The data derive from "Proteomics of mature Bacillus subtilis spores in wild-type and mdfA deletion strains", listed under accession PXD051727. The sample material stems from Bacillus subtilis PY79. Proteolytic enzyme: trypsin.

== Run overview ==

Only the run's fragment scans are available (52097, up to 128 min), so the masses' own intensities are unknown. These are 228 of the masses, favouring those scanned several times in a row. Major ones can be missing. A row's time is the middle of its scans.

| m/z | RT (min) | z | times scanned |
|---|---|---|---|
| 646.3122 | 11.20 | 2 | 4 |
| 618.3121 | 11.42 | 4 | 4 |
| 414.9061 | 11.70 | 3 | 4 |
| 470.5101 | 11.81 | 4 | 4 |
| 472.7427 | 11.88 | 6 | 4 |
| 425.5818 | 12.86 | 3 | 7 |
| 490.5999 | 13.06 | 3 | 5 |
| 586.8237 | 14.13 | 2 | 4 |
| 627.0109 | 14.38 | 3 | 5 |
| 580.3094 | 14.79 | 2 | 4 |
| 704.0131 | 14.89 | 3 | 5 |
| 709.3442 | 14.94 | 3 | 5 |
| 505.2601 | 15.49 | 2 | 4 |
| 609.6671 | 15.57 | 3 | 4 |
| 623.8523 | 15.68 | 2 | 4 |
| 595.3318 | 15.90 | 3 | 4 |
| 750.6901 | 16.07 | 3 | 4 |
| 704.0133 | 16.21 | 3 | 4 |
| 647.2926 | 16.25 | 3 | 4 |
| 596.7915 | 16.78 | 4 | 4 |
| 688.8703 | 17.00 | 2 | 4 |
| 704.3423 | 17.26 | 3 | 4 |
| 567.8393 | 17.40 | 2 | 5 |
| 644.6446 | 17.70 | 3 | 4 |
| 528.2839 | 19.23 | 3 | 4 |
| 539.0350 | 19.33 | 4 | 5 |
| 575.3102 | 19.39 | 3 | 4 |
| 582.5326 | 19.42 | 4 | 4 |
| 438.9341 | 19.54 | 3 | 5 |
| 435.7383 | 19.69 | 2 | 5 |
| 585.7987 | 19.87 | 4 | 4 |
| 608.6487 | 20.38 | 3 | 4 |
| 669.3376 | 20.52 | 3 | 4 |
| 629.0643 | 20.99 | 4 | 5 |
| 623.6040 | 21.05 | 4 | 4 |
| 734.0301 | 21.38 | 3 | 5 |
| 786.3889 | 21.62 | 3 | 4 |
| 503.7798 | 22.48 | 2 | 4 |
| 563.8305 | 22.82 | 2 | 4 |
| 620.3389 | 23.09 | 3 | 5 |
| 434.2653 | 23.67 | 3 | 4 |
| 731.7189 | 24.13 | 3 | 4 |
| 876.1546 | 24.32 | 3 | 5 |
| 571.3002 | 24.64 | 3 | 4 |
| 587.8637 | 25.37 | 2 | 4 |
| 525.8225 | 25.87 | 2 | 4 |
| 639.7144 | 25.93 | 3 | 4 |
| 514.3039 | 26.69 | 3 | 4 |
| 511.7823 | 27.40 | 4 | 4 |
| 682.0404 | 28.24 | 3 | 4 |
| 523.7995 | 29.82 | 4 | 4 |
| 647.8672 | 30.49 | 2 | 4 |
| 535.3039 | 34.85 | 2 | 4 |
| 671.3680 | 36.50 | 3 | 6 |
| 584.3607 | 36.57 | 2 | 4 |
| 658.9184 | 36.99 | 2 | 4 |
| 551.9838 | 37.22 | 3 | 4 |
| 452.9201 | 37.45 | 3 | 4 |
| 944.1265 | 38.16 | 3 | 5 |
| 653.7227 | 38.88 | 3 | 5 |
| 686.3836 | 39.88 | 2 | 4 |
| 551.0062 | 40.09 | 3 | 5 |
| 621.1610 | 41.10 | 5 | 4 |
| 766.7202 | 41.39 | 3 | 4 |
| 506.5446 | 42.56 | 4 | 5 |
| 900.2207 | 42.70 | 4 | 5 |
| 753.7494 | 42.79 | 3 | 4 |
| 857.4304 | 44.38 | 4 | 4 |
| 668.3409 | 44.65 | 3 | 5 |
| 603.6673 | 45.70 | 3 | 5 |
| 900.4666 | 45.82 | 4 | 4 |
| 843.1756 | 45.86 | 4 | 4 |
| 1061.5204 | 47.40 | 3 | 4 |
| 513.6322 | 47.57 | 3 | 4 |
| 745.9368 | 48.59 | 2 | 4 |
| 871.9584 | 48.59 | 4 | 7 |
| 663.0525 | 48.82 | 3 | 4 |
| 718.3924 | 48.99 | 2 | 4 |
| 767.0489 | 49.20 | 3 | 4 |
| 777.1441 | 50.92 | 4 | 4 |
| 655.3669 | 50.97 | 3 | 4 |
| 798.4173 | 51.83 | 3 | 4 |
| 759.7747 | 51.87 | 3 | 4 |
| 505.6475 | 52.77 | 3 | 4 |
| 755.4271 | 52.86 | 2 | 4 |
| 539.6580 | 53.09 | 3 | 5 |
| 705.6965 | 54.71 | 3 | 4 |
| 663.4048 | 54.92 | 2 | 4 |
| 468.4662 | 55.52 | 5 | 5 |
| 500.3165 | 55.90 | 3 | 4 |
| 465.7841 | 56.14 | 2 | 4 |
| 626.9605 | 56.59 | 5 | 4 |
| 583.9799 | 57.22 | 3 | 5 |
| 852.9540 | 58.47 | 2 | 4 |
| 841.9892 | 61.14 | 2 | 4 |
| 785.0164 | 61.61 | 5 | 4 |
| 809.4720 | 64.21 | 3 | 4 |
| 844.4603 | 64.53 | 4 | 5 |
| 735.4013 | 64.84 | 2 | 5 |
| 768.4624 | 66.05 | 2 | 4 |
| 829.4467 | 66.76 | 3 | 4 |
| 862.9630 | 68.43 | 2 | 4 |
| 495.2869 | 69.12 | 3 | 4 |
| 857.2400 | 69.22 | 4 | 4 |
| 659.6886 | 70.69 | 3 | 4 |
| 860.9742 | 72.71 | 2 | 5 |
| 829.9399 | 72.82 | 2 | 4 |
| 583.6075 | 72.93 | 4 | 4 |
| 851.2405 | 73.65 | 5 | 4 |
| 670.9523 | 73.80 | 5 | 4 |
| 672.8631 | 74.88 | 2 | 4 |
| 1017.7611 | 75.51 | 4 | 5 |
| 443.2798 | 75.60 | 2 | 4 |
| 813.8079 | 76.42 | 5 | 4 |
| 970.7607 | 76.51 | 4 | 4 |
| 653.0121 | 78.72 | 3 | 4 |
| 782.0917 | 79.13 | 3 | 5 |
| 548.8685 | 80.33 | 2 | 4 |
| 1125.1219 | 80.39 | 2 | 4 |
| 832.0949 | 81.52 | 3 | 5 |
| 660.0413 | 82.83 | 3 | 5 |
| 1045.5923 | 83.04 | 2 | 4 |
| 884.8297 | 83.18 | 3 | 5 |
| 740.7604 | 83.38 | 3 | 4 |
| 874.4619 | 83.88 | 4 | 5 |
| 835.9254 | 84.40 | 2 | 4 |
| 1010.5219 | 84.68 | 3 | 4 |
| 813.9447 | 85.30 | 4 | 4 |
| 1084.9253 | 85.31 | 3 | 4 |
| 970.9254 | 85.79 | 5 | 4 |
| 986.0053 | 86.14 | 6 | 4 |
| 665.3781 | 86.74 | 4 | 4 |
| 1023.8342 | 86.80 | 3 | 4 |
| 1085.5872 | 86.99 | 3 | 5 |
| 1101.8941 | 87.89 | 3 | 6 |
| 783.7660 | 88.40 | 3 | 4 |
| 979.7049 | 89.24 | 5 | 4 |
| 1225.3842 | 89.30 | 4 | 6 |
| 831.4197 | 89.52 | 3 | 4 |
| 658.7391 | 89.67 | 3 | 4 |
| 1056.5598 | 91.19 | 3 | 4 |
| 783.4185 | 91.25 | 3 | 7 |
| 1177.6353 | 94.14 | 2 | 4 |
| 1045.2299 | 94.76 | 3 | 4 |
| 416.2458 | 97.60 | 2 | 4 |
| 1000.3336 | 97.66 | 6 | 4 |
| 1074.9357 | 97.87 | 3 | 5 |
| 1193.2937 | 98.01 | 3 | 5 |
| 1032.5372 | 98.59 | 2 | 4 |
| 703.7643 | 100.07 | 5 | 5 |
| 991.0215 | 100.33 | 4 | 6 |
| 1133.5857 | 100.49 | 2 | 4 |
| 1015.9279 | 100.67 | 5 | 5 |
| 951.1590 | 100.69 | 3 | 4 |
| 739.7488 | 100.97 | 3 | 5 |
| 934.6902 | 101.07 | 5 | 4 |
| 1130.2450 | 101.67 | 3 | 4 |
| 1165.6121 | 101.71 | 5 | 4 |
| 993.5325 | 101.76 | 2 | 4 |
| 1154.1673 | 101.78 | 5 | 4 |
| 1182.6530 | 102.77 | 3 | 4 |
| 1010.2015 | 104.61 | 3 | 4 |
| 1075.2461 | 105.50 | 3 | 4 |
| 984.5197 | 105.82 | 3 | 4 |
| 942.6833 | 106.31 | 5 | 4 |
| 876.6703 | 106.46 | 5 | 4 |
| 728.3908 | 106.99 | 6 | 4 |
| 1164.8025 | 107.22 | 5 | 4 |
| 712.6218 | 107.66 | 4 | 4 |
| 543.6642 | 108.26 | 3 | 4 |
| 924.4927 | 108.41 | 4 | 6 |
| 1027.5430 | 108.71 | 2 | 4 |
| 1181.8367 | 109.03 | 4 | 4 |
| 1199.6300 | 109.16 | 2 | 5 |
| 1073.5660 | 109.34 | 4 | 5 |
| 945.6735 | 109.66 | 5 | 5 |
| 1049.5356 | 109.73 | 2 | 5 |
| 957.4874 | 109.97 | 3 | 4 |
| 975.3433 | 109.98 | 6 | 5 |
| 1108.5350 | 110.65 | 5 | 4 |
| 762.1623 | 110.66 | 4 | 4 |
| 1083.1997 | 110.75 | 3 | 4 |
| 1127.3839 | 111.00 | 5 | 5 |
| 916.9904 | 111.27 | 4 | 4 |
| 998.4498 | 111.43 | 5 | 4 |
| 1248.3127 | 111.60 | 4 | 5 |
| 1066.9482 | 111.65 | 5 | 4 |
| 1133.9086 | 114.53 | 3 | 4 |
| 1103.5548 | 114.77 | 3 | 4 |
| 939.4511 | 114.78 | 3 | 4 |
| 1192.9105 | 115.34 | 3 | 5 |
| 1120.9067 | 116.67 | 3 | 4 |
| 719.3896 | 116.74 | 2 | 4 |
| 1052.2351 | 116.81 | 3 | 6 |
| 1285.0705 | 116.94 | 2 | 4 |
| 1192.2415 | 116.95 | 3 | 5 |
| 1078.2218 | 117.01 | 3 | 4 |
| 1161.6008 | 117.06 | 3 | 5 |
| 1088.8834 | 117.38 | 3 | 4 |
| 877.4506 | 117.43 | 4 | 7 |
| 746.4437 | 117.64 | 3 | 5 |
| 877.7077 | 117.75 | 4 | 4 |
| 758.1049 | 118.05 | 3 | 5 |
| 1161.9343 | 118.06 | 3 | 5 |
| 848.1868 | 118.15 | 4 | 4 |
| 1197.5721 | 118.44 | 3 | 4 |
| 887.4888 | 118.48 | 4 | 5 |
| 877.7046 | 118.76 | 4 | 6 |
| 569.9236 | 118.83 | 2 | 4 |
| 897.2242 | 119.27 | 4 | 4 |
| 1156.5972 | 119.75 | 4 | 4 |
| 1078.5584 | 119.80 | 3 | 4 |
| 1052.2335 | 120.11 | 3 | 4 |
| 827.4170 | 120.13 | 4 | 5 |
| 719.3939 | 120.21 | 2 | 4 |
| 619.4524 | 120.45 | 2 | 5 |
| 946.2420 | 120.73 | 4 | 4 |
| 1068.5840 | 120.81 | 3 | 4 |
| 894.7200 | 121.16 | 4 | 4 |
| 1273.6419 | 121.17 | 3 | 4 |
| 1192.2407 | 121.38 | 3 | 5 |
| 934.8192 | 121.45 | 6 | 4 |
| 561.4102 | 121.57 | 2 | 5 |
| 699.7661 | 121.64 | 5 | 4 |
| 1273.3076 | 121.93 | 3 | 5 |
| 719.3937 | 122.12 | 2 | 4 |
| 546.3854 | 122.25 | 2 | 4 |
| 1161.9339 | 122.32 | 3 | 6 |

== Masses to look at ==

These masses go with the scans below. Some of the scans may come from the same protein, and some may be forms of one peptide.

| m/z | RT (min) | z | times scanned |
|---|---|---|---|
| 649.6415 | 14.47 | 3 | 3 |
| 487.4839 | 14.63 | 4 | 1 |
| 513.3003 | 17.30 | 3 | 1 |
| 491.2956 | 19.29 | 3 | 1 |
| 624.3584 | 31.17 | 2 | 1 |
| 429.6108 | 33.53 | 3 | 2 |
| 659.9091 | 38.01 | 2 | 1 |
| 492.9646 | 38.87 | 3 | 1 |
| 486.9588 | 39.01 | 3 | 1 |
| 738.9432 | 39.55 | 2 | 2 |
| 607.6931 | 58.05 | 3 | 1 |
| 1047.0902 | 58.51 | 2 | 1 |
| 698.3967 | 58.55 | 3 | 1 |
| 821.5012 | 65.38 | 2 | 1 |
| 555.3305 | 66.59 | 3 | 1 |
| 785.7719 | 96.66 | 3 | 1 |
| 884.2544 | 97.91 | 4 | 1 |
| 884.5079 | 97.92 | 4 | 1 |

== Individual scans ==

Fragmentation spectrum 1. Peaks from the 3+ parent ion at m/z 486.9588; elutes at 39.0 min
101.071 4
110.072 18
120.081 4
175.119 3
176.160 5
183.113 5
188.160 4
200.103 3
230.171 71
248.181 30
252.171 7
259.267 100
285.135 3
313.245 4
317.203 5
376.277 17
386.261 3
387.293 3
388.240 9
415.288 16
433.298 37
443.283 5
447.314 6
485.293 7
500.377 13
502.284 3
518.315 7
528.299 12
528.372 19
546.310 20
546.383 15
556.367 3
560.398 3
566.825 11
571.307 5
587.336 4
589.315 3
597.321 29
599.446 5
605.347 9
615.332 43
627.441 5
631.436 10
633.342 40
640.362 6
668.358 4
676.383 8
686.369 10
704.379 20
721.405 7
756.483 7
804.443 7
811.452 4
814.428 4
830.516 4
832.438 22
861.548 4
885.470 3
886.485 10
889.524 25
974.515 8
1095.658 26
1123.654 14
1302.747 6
Explained peaks: none
Shortlist: no peptide assigned

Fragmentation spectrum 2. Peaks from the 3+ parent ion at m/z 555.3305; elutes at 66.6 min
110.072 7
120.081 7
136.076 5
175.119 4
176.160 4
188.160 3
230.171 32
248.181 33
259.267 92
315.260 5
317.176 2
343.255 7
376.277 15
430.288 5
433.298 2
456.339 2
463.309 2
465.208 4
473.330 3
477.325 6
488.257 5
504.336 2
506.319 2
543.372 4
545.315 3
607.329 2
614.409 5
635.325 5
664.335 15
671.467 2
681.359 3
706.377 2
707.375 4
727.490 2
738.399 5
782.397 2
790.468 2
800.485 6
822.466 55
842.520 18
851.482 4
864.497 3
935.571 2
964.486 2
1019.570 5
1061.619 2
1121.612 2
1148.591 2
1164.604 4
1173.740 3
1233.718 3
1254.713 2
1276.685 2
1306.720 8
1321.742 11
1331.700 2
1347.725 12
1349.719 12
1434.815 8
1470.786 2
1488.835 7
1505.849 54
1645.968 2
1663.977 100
Explained peaks: 1663.98 precursor, 230.17 cleaved tag, 376.28 y1, 1321.74 y12, 343.26 b1, 800.49 y7, 315.26 a1, 430.29 b2, 614.41 b4, 543.37 b3, 864.50 b6, 433.30 y2, 504.34 y3, 1121.61 y10, 727.49 b5
Shortlist:
1. [TMT6plex]-LSIAIDGPAAAGK[TMT6plex] plus a sodium ion in place of a proton (+21.982 Da), site not determined | 0.40
Source protein: Cytidylate kinase (cmk, P38493), if the peptide is right

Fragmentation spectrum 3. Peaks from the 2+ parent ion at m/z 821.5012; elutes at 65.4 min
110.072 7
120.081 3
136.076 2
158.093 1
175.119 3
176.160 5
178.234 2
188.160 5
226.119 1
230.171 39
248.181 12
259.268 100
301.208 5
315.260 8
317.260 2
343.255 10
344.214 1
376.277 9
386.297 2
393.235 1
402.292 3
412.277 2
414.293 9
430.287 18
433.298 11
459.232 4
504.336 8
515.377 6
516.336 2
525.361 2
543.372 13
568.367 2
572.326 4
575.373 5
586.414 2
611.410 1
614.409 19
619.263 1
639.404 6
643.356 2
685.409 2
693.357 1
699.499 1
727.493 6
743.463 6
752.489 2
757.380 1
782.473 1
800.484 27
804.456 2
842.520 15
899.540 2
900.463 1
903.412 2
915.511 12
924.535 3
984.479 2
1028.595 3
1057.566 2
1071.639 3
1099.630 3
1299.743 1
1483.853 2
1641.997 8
Explained peaks: 230.17 cleaved tag, 800.48 y7, 614.41 b4, 430.29 b2, 842.52 b6, 543.37 b3, 915.51 y8, 433.30 y2, 343.26 b1, 376.28 y1, 1642.00 precursor, 315.26 a1, 504.34 y3, 743.46 y6, 727.49 b5, 515.38 a3, 575.37 y4, 1028.60 y9, 402.29 a2, 1099.63 y10, 525.36 b3-H2O, 899.54 b7, 412.28 b2-H2O, 586.41 a4, 226.12 internal GPA, 699.50 a5, 1299.74 y12
Shortlist:
1. [TMT6plex]-LSIAIDGPAAAGK[TMT6plex] | 0.99
Source protein: Cytidylate kinase (cmk, P38493)

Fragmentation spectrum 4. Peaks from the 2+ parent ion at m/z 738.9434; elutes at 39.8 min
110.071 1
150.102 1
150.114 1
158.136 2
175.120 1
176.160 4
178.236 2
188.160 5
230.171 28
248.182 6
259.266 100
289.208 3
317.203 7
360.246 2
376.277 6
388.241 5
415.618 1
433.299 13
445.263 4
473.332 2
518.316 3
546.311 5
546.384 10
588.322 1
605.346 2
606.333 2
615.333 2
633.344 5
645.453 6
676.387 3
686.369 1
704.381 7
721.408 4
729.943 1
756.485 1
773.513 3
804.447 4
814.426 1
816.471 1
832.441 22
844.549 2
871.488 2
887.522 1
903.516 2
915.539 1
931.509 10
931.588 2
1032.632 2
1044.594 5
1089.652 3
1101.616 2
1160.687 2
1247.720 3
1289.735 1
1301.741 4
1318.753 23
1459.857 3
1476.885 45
Explained peaks: 1476.89 precursor, 230.17 cleaved tag, 832.44 b7, 433.30 y2, 546.38 y3, 931.51 b8, 317.20 b1, 704.38 b6, 376.28 y1, 645.45 y4, 1044.59 b9, 633.34 b5, 388.24 b2, 546.31 b4, 445.26 b3, 804.45 a7, 676.39 a6, 289.21 a1, 773.51 y5, 518.32 a4, 1089.65 y9, 903.52 a8, 360.25 a2, 844.55 y6, 615.33 b5-H2O, 1160.69 y10, 931.59 y7, 1101.62 b10, 605.35 a5, 1032.63 y8, 729.94 precursor-H2O(2+), 756.49 y5-NH3, 814.43 b7-H2O, 686.37 b6-H2O
Shortlist:
1. [TMT6plex]-SAGTSAQVLGK[TMT6plex] | 0.99
Source protein: Large ribosomal subunit protein uL2 (rplB, P42919)

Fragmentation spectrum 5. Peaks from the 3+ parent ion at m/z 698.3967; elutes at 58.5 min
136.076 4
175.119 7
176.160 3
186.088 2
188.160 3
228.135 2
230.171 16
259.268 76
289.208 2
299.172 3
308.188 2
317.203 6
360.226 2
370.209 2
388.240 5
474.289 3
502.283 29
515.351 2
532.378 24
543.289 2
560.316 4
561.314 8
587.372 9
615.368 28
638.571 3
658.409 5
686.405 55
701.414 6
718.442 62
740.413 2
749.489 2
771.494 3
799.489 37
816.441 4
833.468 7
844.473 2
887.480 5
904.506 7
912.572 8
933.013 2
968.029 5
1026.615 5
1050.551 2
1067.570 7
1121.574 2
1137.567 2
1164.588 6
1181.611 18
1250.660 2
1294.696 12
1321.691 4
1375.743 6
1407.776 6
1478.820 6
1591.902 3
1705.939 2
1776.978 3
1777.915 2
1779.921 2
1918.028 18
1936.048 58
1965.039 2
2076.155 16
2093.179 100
Explained peaks: 2093.18 precursor, 718.44 y4, 686.41 b5, 799.49 b6, 502.28 b3, 615.37 b4, 532.38 y2, 1181.61 y8, 230.17 cleaved tag, 1294.70 y9, 587.37 a4, 912.57 b7, 833.47 y5, 904.51 y6, 175.12 y1, 1067.57 y7, 1164.59 y8-NH3, 317.20 b1, 1407.78 y10, 701.41 y4-NH3, 1478.82 y11, 1375.74 b11, 887.48 y6-NH3, 1026.62 b8, 658.41 a5, 388.24 b2, 136.08 imm. Y, 816.44 y5-NH3, 299.17 internal ANI, 771.49 a6, 1591.90 y12, 474.29 a3, 1776.98 y14, 515.35 y2-NH3, 289.21 a1, 1050.55 y7-NH3, 228.14 internal NI, 186.09 internal AN, 1705.94 y13, 844.47 y13-H2O(2+), 370.21 internal ANIA
Shortlist:
1. [TMT6plex]-SANIALINYADGEK[TMT6plex]R | 0.99
Source protein: Large ribosomal subunit protein uL2 (rplB, P42919)

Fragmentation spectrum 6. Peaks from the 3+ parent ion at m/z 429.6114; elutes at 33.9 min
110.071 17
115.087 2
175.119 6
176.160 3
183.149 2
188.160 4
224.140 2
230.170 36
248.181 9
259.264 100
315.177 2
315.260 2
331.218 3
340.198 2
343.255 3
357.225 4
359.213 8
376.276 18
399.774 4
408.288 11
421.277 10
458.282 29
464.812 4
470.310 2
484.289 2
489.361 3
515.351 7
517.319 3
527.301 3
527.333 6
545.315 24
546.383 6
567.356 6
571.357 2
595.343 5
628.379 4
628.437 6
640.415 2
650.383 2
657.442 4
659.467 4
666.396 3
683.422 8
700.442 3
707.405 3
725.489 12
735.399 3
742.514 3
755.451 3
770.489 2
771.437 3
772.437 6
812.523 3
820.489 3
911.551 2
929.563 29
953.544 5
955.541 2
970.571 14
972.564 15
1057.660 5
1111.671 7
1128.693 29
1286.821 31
Explained peaks: 230.17 cleaved tag, 1286.82 precursor, 458.28 b2, 545.32 b3, 376.28 y1, 725.49 y4-NH3, 359.21 b1, 515.35 y2-NH3, 628.44 y3-NH3, 464.81 y6(2+), 527.30 b3-H2O, 742.51 y4, 517.32 a3, 812.52 y5-NH3, 755.45 b5, 331.22 a1, 911.55 b6
Shortlist:
1. [TMT6plex]-EVSPLRK[TMT6plex] | 0.99
Source protein: Cytidylate kinase (cmk, P38493)

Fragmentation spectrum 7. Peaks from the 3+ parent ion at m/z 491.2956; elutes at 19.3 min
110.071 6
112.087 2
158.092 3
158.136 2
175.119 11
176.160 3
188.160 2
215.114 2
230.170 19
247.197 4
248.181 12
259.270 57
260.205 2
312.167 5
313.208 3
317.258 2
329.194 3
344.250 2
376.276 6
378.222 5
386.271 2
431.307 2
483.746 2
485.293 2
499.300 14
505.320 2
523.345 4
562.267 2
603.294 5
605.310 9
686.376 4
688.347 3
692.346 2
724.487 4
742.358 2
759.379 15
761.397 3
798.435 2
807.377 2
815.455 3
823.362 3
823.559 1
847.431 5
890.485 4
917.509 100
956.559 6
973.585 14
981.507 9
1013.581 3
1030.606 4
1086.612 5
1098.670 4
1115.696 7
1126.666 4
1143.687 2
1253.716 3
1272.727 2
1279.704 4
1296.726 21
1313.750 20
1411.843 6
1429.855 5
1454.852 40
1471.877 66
Explained peaks: 1471.88 precursor, 230.17 cleaved tag, 973.59 b4, 499.30 y5, 175.12 y1, 1115.70 a6, 956.56 b4-NH3, 312.17 y3-NH3, 1086.61 y8, 1030.61 b5, 1126.67 b6-NH3, 158.09 y1-NH3, 1013.58 b5-NH3, 329.19 y3, 1143.69 b6, 485.29 precursor-H2O(3+), 112.09 imm. R-NH3, 386.27 b1, 215.11 y2-NH3
Shortlist:
1. [TMT6plex]-RDK[TMT6plex]DGIPGR | 0.90
Source protein: Large ribosomal subunit protein uL2 (rplB, P42919)

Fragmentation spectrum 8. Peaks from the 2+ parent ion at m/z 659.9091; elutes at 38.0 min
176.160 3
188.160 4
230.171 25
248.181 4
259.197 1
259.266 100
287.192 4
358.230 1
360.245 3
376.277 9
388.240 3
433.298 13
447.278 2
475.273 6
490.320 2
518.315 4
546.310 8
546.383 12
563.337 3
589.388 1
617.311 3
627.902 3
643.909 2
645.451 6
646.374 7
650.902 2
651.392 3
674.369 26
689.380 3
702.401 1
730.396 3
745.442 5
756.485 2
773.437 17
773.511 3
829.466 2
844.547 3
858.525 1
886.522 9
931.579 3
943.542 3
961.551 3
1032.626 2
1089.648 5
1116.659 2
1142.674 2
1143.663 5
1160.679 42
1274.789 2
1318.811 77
Relative to scan 4, this peptide measures about 158.07 Da lighter. The peaks in common include that scan's y1, y2, y3, y4, y5, y6, y7 and y8. Moved by the same mass: scan 4's b3 to 287.19 (b1 here), b4 to 388.24 (b2 here), b5 to 475.27 (b3 here), b6 to 546.31 (b4 here), b7 to 674.37 (b5 here).
Explained peaks: 1318.81 precursor, 674.37 b5, 230.17 cleaved tag, 773.44 b6, 433.30 y2, 546.38 y3, 886.52 b7, 376.28 y1, 546.31 b4, 646.37 a5, 475.27 b3, 645.45 y4, 745.44 a6, 518.32 a4, 287.19 b1, 844.55 y6, 931.58 y7, 388.24 b2, 773.51 y5, 360.25 a2, 943.54 b8, 651.39 precursor-NH3(2+), 447.28 a3, 650.90 precursor-H2O(2+), 1032.63 y8, 756.49 y5-NH3, 858.53 a7, 259.20 a1
Shortlist:
1. [TMT6plex]-GTSAQVLGK[TMT6plex] | 0.99
Source protein: Large ribosomal subunit protein uL2 (rplB, P42919)

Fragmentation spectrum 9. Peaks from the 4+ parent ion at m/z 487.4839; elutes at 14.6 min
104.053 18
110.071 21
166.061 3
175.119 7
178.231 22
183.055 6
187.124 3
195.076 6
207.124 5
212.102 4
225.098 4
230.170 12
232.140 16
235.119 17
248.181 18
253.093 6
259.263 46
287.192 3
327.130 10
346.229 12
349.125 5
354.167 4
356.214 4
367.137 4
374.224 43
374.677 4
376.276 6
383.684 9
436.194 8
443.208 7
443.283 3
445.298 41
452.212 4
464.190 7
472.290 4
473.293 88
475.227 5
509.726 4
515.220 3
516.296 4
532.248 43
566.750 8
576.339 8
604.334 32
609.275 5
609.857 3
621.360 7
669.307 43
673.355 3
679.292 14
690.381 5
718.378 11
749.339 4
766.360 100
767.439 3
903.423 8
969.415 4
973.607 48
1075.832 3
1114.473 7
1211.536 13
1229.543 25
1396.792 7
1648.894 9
Explained peaks: 766.36 y8, 473.29 b3, 374.22 b2, 669.31 y7, 532.25 y6, 445.30 a3, 604.33 b4, 1229.54 y12, 110.07 imm. H, 104.05 imm. M, 235.12 internal HP, 232.14 y2, 1211.54 y12-H2O, 230.17 cleaved tag, 346.23 a2, 718.38 b5, 327.13 internal PND, 383.68 y8(2+), 903.42 y9, 576.34 a4, 566.75 y11(2+), 443.21 y9-H2O(2+), 464.19 internal PNDH, 175.12 y1, 1114.47 y11-H2O, 253.09 internal DH, 475.23 y5, 207.12 internal HP-CO, 690.38 a5, 367.14 internal NDH, 212.10 internal NP, 225.10 internal DH-CO, 374.68 y8-H2O(2+), 356.21 b2-H2O, 452.21 y9(2+), 749.34 y8-NH3, 509.73 y10(2+), 287.19 b1, 515.22 y6-NH3
Shortlist:
1. [TMT6plex]-GSVMNPNDHPHGGGEGR | 0.99
Source protein: Large ribosomal subunit protein uL2 (rplB, P42919)

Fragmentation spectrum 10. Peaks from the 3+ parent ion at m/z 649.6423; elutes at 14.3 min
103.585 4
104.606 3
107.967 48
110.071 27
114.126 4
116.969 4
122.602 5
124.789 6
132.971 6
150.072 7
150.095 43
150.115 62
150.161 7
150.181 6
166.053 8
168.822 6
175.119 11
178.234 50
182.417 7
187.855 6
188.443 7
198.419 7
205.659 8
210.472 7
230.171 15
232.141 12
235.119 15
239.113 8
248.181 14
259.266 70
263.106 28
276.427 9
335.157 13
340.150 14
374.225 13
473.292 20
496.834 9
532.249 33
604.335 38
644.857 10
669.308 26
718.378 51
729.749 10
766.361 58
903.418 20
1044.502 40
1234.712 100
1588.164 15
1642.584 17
The same neutral mass as scan 9, at another charge and at about the same time. The peaks in common include scan 9's b4, b5, y1, y2, y6, y7, y8 and y9.
Explained peaks: 766.36 y8, 718.38 b5, 1044.50 b8, 604.34 b4, 532.25 y6, 110.07 imm. H, 669.31 y7, 903.42 y9, 473.29 b3, 230.17 cleaved tag, 335.16 y7(2+), 374.23 b2, 232.14 y2, 175.12 y1
Shortlist:
1. [TMT6plex]-GSVMNPNDHPHGGGEGR | 0.99
Source protein: Large ribosomal subunit protein uL2 (rplB, P42919)

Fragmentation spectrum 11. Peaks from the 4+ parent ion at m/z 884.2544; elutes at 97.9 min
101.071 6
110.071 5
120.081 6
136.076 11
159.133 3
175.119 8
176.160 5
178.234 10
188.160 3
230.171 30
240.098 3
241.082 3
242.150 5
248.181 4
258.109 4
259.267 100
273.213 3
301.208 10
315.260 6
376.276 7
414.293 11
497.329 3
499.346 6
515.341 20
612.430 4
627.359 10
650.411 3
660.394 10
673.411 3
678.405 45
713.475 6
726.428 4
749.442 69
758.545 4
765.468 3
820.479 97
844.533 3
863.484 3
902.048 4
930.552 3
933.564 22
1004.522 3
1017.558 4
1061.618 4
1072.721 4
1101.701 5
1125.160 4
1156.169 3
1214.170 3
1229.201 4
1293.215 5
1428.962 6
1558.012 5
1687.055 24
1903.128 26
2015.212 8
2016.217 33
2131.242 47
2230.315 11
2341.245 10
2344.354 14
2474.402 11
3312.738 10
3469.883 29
Explained peaks: 820.48 b6, 749.44 b5, 2131.24 y14, 678.41 b4, 2016.22 y13, 230.17 cleaved tag, 1903.13 y12, 1687.06 y10, 933.56 b7, 515.34 b3, 2344.35 y16, 2230.32 y15, 414.29 b2, 136.08 imm. Y, 660.39 b4-H2O, 301.21 b1, 175.12 y1, 713.48 internal ELLK[TMT6plex], 1428.96 y8, 101.07 imm. Q, 242.15 internal LQ, 1558.01 y9, 1061.62 b8, 758.55 y4, 258.11 internal QE, 273.21 a1, 497.33 b3-H2O, 650.41 a4, 240.10 internal QE-H2O
Shortlist:
1. [TMT6plex]-AITYAALQENVDLTDEEK[TMT6plex]LAELLK[TMT6plex]R | 0.99
Source protein: Cytidylate kinase (cmk, P38493)

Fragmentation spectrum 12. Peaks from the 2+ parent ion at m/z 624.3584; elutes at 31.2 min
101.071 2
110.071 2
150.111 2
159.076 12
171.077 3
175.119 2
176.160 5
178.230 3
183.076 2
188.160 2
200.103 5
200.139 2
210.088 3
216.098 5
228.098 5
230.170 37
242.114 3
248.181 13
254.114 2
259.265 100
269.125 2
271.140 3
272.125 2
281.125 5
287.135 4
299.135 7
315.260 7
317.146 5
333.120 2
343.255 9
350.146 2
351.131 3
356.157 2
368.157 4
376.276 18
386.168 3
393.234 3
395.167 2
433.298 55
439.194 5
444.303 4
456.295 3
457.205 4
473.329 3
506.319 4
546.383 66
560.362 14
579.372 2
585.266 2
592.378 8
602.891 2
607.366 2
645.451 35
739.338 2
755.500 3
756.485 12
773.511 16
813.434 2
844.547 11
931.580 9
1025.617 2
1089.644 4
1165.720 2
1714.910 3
Compared with scan 4, this peptide measures about 229.17 Da lighter. The peaks in common include that scan's y1, y2, y3, y4, y5, y6, y7 and y9. Moved by the same mass: scan 4's b2 to 159.08, b3 to 216.10, b4 to 317.15.
Explained peaks: 546.38 y3, 433.30 y2, 230.17 cleaved tag, 645.45 y4, 376.28 y1, 773.51 y5, 756.49 y5-NH3, 159.08 b2, 844.55 y6, 931.58 y7, 299.14 b4-H2O, 200.10 internal AQ, 216.10 b3, 317.15 b4, 287.14 internal SAQ, 1089.64 y9, 457.21 b6-H2O, 386.17 b5-H2O, 101.07 imm. Q, 269.13 internal SAQ-H2O, 585.27 b7-H2O
Shortlist:
1. SAGTSAQVLGK[TMT6plex] | 0.99
Source protein: Large ribosomal subunit protein uL2 (rplB, P42919)

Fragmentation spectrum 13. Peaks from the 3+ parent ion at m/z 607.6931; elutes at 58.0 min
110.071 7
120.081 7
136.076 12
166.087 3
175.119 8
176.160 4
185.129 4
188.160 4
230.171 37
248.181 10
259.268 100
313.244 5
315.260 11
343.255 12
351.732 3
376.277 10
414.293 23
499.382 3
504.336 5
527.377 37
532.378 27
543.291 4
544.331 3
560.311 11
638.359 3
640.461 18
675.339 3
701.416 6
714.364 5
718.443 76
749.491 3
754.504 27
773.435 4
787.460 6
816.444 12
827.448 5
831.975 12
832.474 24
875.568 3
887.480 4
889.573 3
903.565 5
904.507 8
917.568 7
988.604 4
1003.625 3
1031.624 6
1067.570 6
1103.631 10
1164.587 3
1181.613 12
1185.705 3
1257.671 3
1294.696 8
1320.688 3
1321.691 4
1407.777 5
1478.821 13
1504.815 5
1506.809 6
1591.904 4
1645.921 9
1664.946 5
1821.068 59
Against scan 5, the neutral mass is about 272.11 Da lighter. Shared peaks include that scan's y2, y4, y6, y7, y8, y9, y10 and y11. Shifted by that mass: that scan's b4 to 343.26 (b1 here), b5 to 414.29 (b2 here), b6 to 527.38 (b3 here), b7 to 640.46 (b4 here), b8 to 754.50 (b5 here).
Explained peaks: 718.44 y4, 1821.07 precursor, 230.17 cleaved tag, 527.38 b3, 754.50 b5, 532.38 y2, 414.29 b2, 640.46 b4, 1478.82 y11, 343.26 b1, 816.44 y5-NH3, 136.08 imm. Y, 1181.61 y8, 315.26 a1, 1103.63 b8, 175.12 y1, 1294.70 y9, 904.51 y6, 917.57 b6, 701.42 y4-NH3, 1067.57 y7, 1407.78 y10, 988.60 b7, 185.13 internal AL, 887.48 y6-NH3, 889.57 a6, 499.38 a3, 1164.59 y8-NH3, 544.33 internal GEK[TMT6plex]
Shortlist:
1. [TMT6plex]-IALINYADGEK[TMT6plex]R | 0.99
Source protein: Large ribosomal subunit protein uL2 (rplB, P42919)

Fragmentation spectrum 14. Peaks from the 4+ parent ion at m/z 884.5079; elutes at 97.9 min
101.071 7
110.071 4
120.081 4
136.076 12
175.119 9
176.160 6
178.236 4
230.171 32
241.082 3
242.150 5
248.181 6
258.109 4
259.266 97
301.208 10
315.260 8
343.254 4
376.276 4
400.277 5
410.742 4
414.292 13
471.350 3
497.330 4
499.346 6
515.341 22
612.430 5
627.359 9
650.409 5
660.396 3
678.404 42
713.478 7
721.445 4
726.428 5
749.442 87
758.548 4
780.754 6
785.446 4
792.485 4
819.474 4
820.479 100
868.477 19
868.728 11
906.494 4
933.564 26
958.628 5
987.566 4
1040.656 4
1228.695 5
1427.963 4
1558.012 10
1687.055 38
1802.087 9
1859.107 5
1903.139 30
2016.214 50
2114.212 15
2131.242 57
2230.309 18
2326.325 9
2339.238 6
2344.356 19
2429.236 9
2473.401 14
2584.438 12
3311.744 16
Explained peaks: 820.48 b6, 749.44 b5, 2131.24 y14, 2016.21 y13, 678.40 b4, 1687.06 y10, 230.17 cleaved tag, 1903.14 y12, 933.56 b7, 515.34 b3, 2344.36 y16, 2230.31 y15, 2114.21 y14-NH3, 2473.40 y17, 414.29 b2, 136.08 imm. Y, 2584.44 y18-NH3, 1558.01 y9, 301.21 b1, 1802.09 y11, 2326.33 y16-H2O, 175.12 y1, 713.48 internal ELLK[TMT6plex], 101.07 imm. Q, 1228.70 y17-NH3(2+), 242.15 internal LQ, 958.63 y6, 650.41 a4, 758.55 y4, 792.49 a6, 721.45 a5, 258.11 internal QE, 497.33 b3-H2O, 471.35 internal K[TMT6plex]L, 660.40 b4-H2O
Shortlist:
1. [TMT6plex]-AITYAALQENVDLTDEEK[TMT6plex]LAELLK[TMT6plex]R picked at isotope +1 | 0.98
Source protein: Cytidylate kinase (cmk, P38493)

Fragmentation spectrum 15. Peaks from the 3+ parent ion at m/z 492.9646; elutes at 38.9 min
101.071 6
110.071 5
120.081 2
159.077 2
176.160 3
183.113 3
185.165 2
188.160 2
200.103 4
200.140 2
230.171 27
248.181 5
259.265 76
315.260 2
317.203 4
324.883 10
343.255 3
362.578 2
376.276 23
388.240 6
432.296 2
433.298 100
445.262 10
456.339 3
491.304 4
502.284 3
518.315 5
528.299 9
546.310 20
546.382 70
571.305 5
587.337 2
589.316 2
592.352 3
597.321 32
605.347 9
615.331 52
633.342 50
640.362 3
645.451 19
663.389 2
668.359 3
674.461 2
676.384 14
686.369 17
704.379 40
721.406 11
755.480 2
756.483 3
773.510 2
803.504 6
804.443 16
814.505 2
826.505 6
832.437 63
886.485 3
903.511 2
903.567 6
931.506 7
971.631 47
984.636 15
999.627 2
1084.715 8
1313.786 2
Same neutral mass as scan 4, in a different charge state. Recurring here: that scan's b6, b7, b8, y1, y2, y3, y4 and y5.
Explained peaks: 433.30 y2, 546.38 y3, 832.44 b7, 615.33 b5-H2O, 633.34 b5, 704.38 b6, 230.17 cleaved tag, 376.28 y1, 546.31 b4, 645.45 y4, 686.37 b6-H2O, 804.44 a7, 676.38 a6, 445.26 b3, 528.30 b4-H2O, 605.35 a5, 931.51 b8, 388.24 b2, 101.07 imm. Q, 518.32 a4, 200.10 internal AQ, 317.20 b1, 756.48 y5-NH3, 903.51 a8, 159.08 internal GT, 773.51 y5
Shortlist:
1. [TMT6plex]-SAGTSAQVLGK[TMT6plex] | 0.99
Source protein: Large ribosomal subunit protein uL2 (rplB, P42919)

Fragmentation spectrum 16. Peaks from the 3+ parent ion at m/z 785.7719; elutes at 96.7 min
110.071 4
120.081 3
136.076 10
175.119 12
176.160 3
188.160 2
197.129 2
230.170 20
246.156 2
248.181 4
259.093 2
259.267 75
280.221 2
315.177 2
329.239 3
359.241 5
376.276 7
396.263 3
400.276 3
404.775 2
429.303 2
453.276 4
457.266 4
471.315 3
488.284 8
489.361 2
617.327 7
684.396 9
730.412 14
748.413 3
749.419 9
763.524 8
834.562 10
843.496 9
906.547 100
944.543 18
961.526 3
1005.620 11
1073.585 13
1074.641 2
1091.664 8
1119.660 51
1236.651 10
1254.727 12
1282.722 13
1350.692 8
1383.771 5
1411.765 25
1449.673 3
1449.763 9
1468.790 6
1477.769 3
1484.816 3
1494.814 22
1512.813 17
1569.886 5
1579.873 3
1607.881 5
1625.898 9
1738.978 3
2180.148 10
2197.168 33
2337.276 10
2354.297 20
Explained peaks: 906.55 b4, 1119.66 b6, 1411.77 b8, 1494.81 b9-H2O, 230.17 cleaved tag, 944.54 y8, 1512.81 b9, 730.41 y6, 1282.72 b7, 1073.59 y9, 1254.73 a7, 175.12 y1, 1005.62 b5, 136.08 imm. Y, 1236.65 y10, 1625.90 b10, 843.50 y7, 1449.76 y12, 488.28 y4, 763.52 a3, 1350.69 y11, 1091.66 a6, 617.33 y5, 1383.77 a8, 1607.88 b10-H2O, 359.24 y3, 457.27 internal ETLI, 1484.82 a9, 120.08 imm. F, 396.26 b3(2+), 1738.98 b11, 259.09 internal EE, 246.16 y2
Shortlist:
1. [TMT6plex]-K[TMT6plex]GFDVNYETLIEEIAR | 0.99
Source protein: Cytidylate kinase (cmk, P38493)

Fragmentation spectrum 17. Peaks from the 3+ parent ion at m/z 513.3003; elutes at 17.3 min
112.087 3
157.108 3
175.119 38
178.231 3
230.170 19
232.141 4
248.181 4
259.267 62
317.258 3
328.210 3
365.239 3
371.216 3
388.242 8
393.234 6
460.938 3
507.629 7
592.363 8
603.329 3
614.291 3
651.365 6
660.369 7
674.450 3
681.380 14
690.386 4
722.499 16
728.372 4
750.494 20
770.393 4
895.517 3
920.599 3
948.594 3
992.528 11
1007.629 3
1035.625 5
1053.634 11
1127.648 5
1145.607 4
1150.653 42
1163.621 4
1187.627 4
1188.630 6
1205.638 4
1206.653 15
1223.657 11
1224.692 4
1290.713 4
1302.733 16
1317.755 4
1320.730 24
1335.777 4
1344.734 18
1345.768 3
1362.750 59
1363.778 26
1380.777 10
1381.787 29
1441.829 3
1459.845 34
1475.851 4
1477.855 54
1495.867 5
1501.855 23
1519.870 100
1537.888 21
Explained peaks: 1150.65 b6, 175.12 y1, 1363.78 b8, 1537.89 precursor, 750.49 b2, 230.17 cleaved tag, 722.50 a2, 388.24 y3, 507.63 precursor-NH3(3+), 393.23 b1, 1035.63 b5, 1127.65 y8-H2O, 1335.78 a8, 770.39 y7-H2O, 365.24 a1, 948.59 b4, 371.22 y3-NH3, 157.11 y1-H2O, 112.09 imm. R-NH3, 1007.63 a5, 920.60 a4, 614.29 internal PTSN[Deamidated]GR, 1345.77 b8-H2O
Shortlist:
1. [TMT6plex]-YK[TMT6plex]PTSN[Deamidated]GRR | 0.95
Source protein: Large ribosomal subunit protein uL2 (rplB, P42919)

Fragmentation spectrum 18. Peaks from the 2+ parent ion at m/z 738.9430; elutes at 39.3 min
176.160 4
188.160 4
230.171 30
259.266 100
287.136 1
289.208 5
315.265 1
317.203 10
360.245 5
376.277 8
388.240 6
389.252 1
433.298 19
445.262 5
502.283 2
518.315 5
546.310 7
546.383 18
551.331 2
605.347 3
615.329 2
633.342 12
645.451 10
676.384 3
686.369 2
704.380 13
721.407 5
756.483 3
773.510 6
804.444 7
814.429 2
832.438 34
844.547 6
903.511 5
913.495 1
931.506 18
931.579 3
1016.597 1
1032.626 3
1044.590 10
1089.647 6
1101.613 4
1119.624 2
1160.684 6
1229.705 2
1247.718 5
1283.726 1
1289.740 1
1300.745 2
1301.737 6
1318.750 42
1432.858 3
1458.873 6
Same neutral mass as scan 15, at another charge and at about the same time. Recurring here: scan 15's b6, b7, b8, y1, y2, y3, y4 and y5.
Explained peaks: 832.44 b7, 230.17 cleaved tag, 433.30 y2, 931.51 b8, 546.38 y3, 704.38 b6, 633.34 b5, 1044.59 b9, 645.45 y4, 317.20 b1, 376.28 y1, 546.31 b4, 804.44 a7, 1160.68 y10, 844.55 y6, 388.24 b2, 773.51 y5, 1089.65 y9, 445.26 b3, 360.25 a2, 289.21 a1, 903.51 a8, 518.32 a4, 1101.61 b10, 676.38 a6, 605.35 a5, 1032.63 y8, 931.58 y7, 756.48 y5-NH3, 686.37 b6-H2O, 814.43 b7-H2O, 615.33 b5-H2O, 913.50 b8-H2O, 1016.60 a9, 287.14 internal SAQ
Shortlist:
1. [TMT6plex]-SAGTSAQVLGK[TMT6plex] | 0.99
Source protein: Large ribosomal subunit protein uL2 (rplB, P42919)

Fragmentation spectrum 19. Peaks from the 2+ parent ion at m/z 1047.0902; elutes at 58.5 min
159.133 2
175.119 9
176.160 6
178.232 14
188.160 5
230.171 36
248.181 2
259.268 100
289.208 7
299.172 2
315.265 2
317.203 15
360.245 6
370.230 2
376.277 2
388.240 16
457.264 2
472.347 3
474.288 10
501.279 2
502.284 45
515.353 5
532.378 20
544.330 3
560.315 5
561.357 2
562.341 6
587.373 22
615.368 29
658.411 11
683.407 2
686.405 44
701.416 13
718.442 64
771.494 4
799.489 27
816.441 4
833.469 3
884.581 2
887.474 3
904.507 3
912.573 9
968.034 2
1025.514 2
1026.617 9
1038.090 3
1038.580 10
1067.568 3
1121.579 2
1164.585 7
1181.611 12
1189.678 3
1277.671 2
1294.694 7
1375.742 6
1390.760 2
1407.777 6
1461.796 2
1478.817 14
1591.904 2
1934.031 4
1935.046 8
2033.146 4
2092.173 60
The same neutral mass as scan 5, in a different charge state and at about the same time. Recurring here: scan 5's y5, y6, y7, y8, y9, y10, y11 and y12.
Explained peaks: 718.44 y4, 502.28 b3, 686.41 b5, 230.17 cleaved tag, 615.37 b4, 799.49 b6, 587.37 a4, 532.38 y2, 388.24 b2, 317.20 b1, 1478.82 y11, 701.42 y4-NH3, 1181.61 y8, 658.41 a5, 1038.58 precursor-NH3(2+), 474.29 a3, 1026.62 b8, 912.57 b7, 175.12 y1, 1294.69 y9, 289.21 a1, 1164.59 y8-NH3, 360.25 a2, 1375.74 b11, 1407.78 y10, 515.35 y2-NH3, 816.44 y5-NH3, 771.49 a6, 1067.57 y7, 833.47 y5, 887.47 y6-NH3, 904.51 y6, 544.33 internal GEK[TMT6plex], 1189.68 b9, 1038.09 precursor-H2O(2+), 1591.90 y12, 1461.80 y11-NH3, 884.58 a7, 1277.67 y9-NH3, 1390.76 y10-NH3, 299.17 internal ANI, 370.23 b2-H2O
Shortlist:
1. [TMT6plex]-SANIALINYADGEK[TMT6plex]R | 0.99
Source protein: Large ribosomal subunit protein uL2 (rplB, P42919)

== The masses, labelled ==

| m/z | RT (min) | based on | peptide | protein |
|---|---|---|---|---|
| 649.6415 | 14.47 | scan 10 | [TMT6plex]-GSVMNPNDHPHGGGEGR | rplB |
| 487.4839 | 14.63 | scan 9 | [TMT6plex]-GSVMNPNDHPHGGGEGR | rplB |
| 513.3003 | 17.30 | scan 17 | [TMT6plex]-YK[TMT6plex]PTSN[Deamidated]GRR | rplB |
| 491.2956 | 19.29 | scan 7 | [TMT6plex]-RDK[TMT6plex]DGIPGR | rplB |
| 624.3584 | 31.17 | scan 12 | SAGTSAQVLGK[TMT6plex] | rplB |
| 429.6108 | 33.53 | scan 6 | [TMT6plex]-EVSPLRK[TMT6plex] | cmk |
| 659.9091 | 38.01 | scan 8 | [TMT6plex]-GTSAQVLGK[TMT6plex] | rplB |
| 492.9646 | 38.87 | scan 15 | [TMT6plex]-SAGTSAQVLGK[TMT6plex] | rplB |
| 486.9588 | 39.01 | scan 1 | unlabelled | - |
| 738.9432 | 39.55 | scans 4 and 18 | [TMT6plex]-SAGTSAQVLGK[TMT6plex] | rplB |
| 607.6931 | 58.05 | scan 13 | [TMT6plex]-IALINYADGEK[TMT6plex]R | rplB |
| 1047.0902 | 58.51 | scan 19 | [TMT6plex]-SANIALINYADGEK[TMT6plex]R | rplB |
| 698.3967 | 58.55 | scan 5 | [TMT6plex]-SANIALINYADGEK[TMT6plex]R | rplB |
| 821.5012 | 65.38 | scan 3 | [TMT6plex]-LSIAIDGPAAAGK[TMT6plex] | cmk |
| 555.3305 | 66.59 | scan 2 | [TMT6plex]-LSIAIDGPAAAGK[TMT6plex], carrying a sodium ion in place of a proton (+21.982 Da) at an undetermined site (only a guess) | cmk, if the peptide is right |
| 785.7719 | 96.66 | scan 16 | [TMT6plex]-K[TMT6plex]GFDVNYETLIEEIAR | cmk |
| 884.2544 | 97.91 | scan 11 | [TMT6plex]-AITYAALQENVDLTDEEK[TMT6plex]LAELLK[TMT6plex]R | cmk |
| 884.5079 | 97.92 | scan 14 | [TMT6plex]-AITYAALQENVDLTDEEK[TMT6plex]LAELLK[TMT6plex]R picked at isotope +1 | cmk |

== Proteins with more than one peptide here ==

- Scans 3, 6, 11, 14 and 16: 4 peptides of Cytidylate kinase (cmk, P38493). These scans cover residues 5-17, 41-65, 164-179 and 188-194 of its 224 residues. Scan 2 may belong here too.
- Scans 4, 5, 7, 8, 9, 10, 12, 13, 15, 17, 18 and 19: 7 peptides of Large ribosomal subunit protein uL2 (rplB, P42919). These scans cover residues 6-14, 69-77, 88-102, 157-167 and 222-238 of its 277 residues.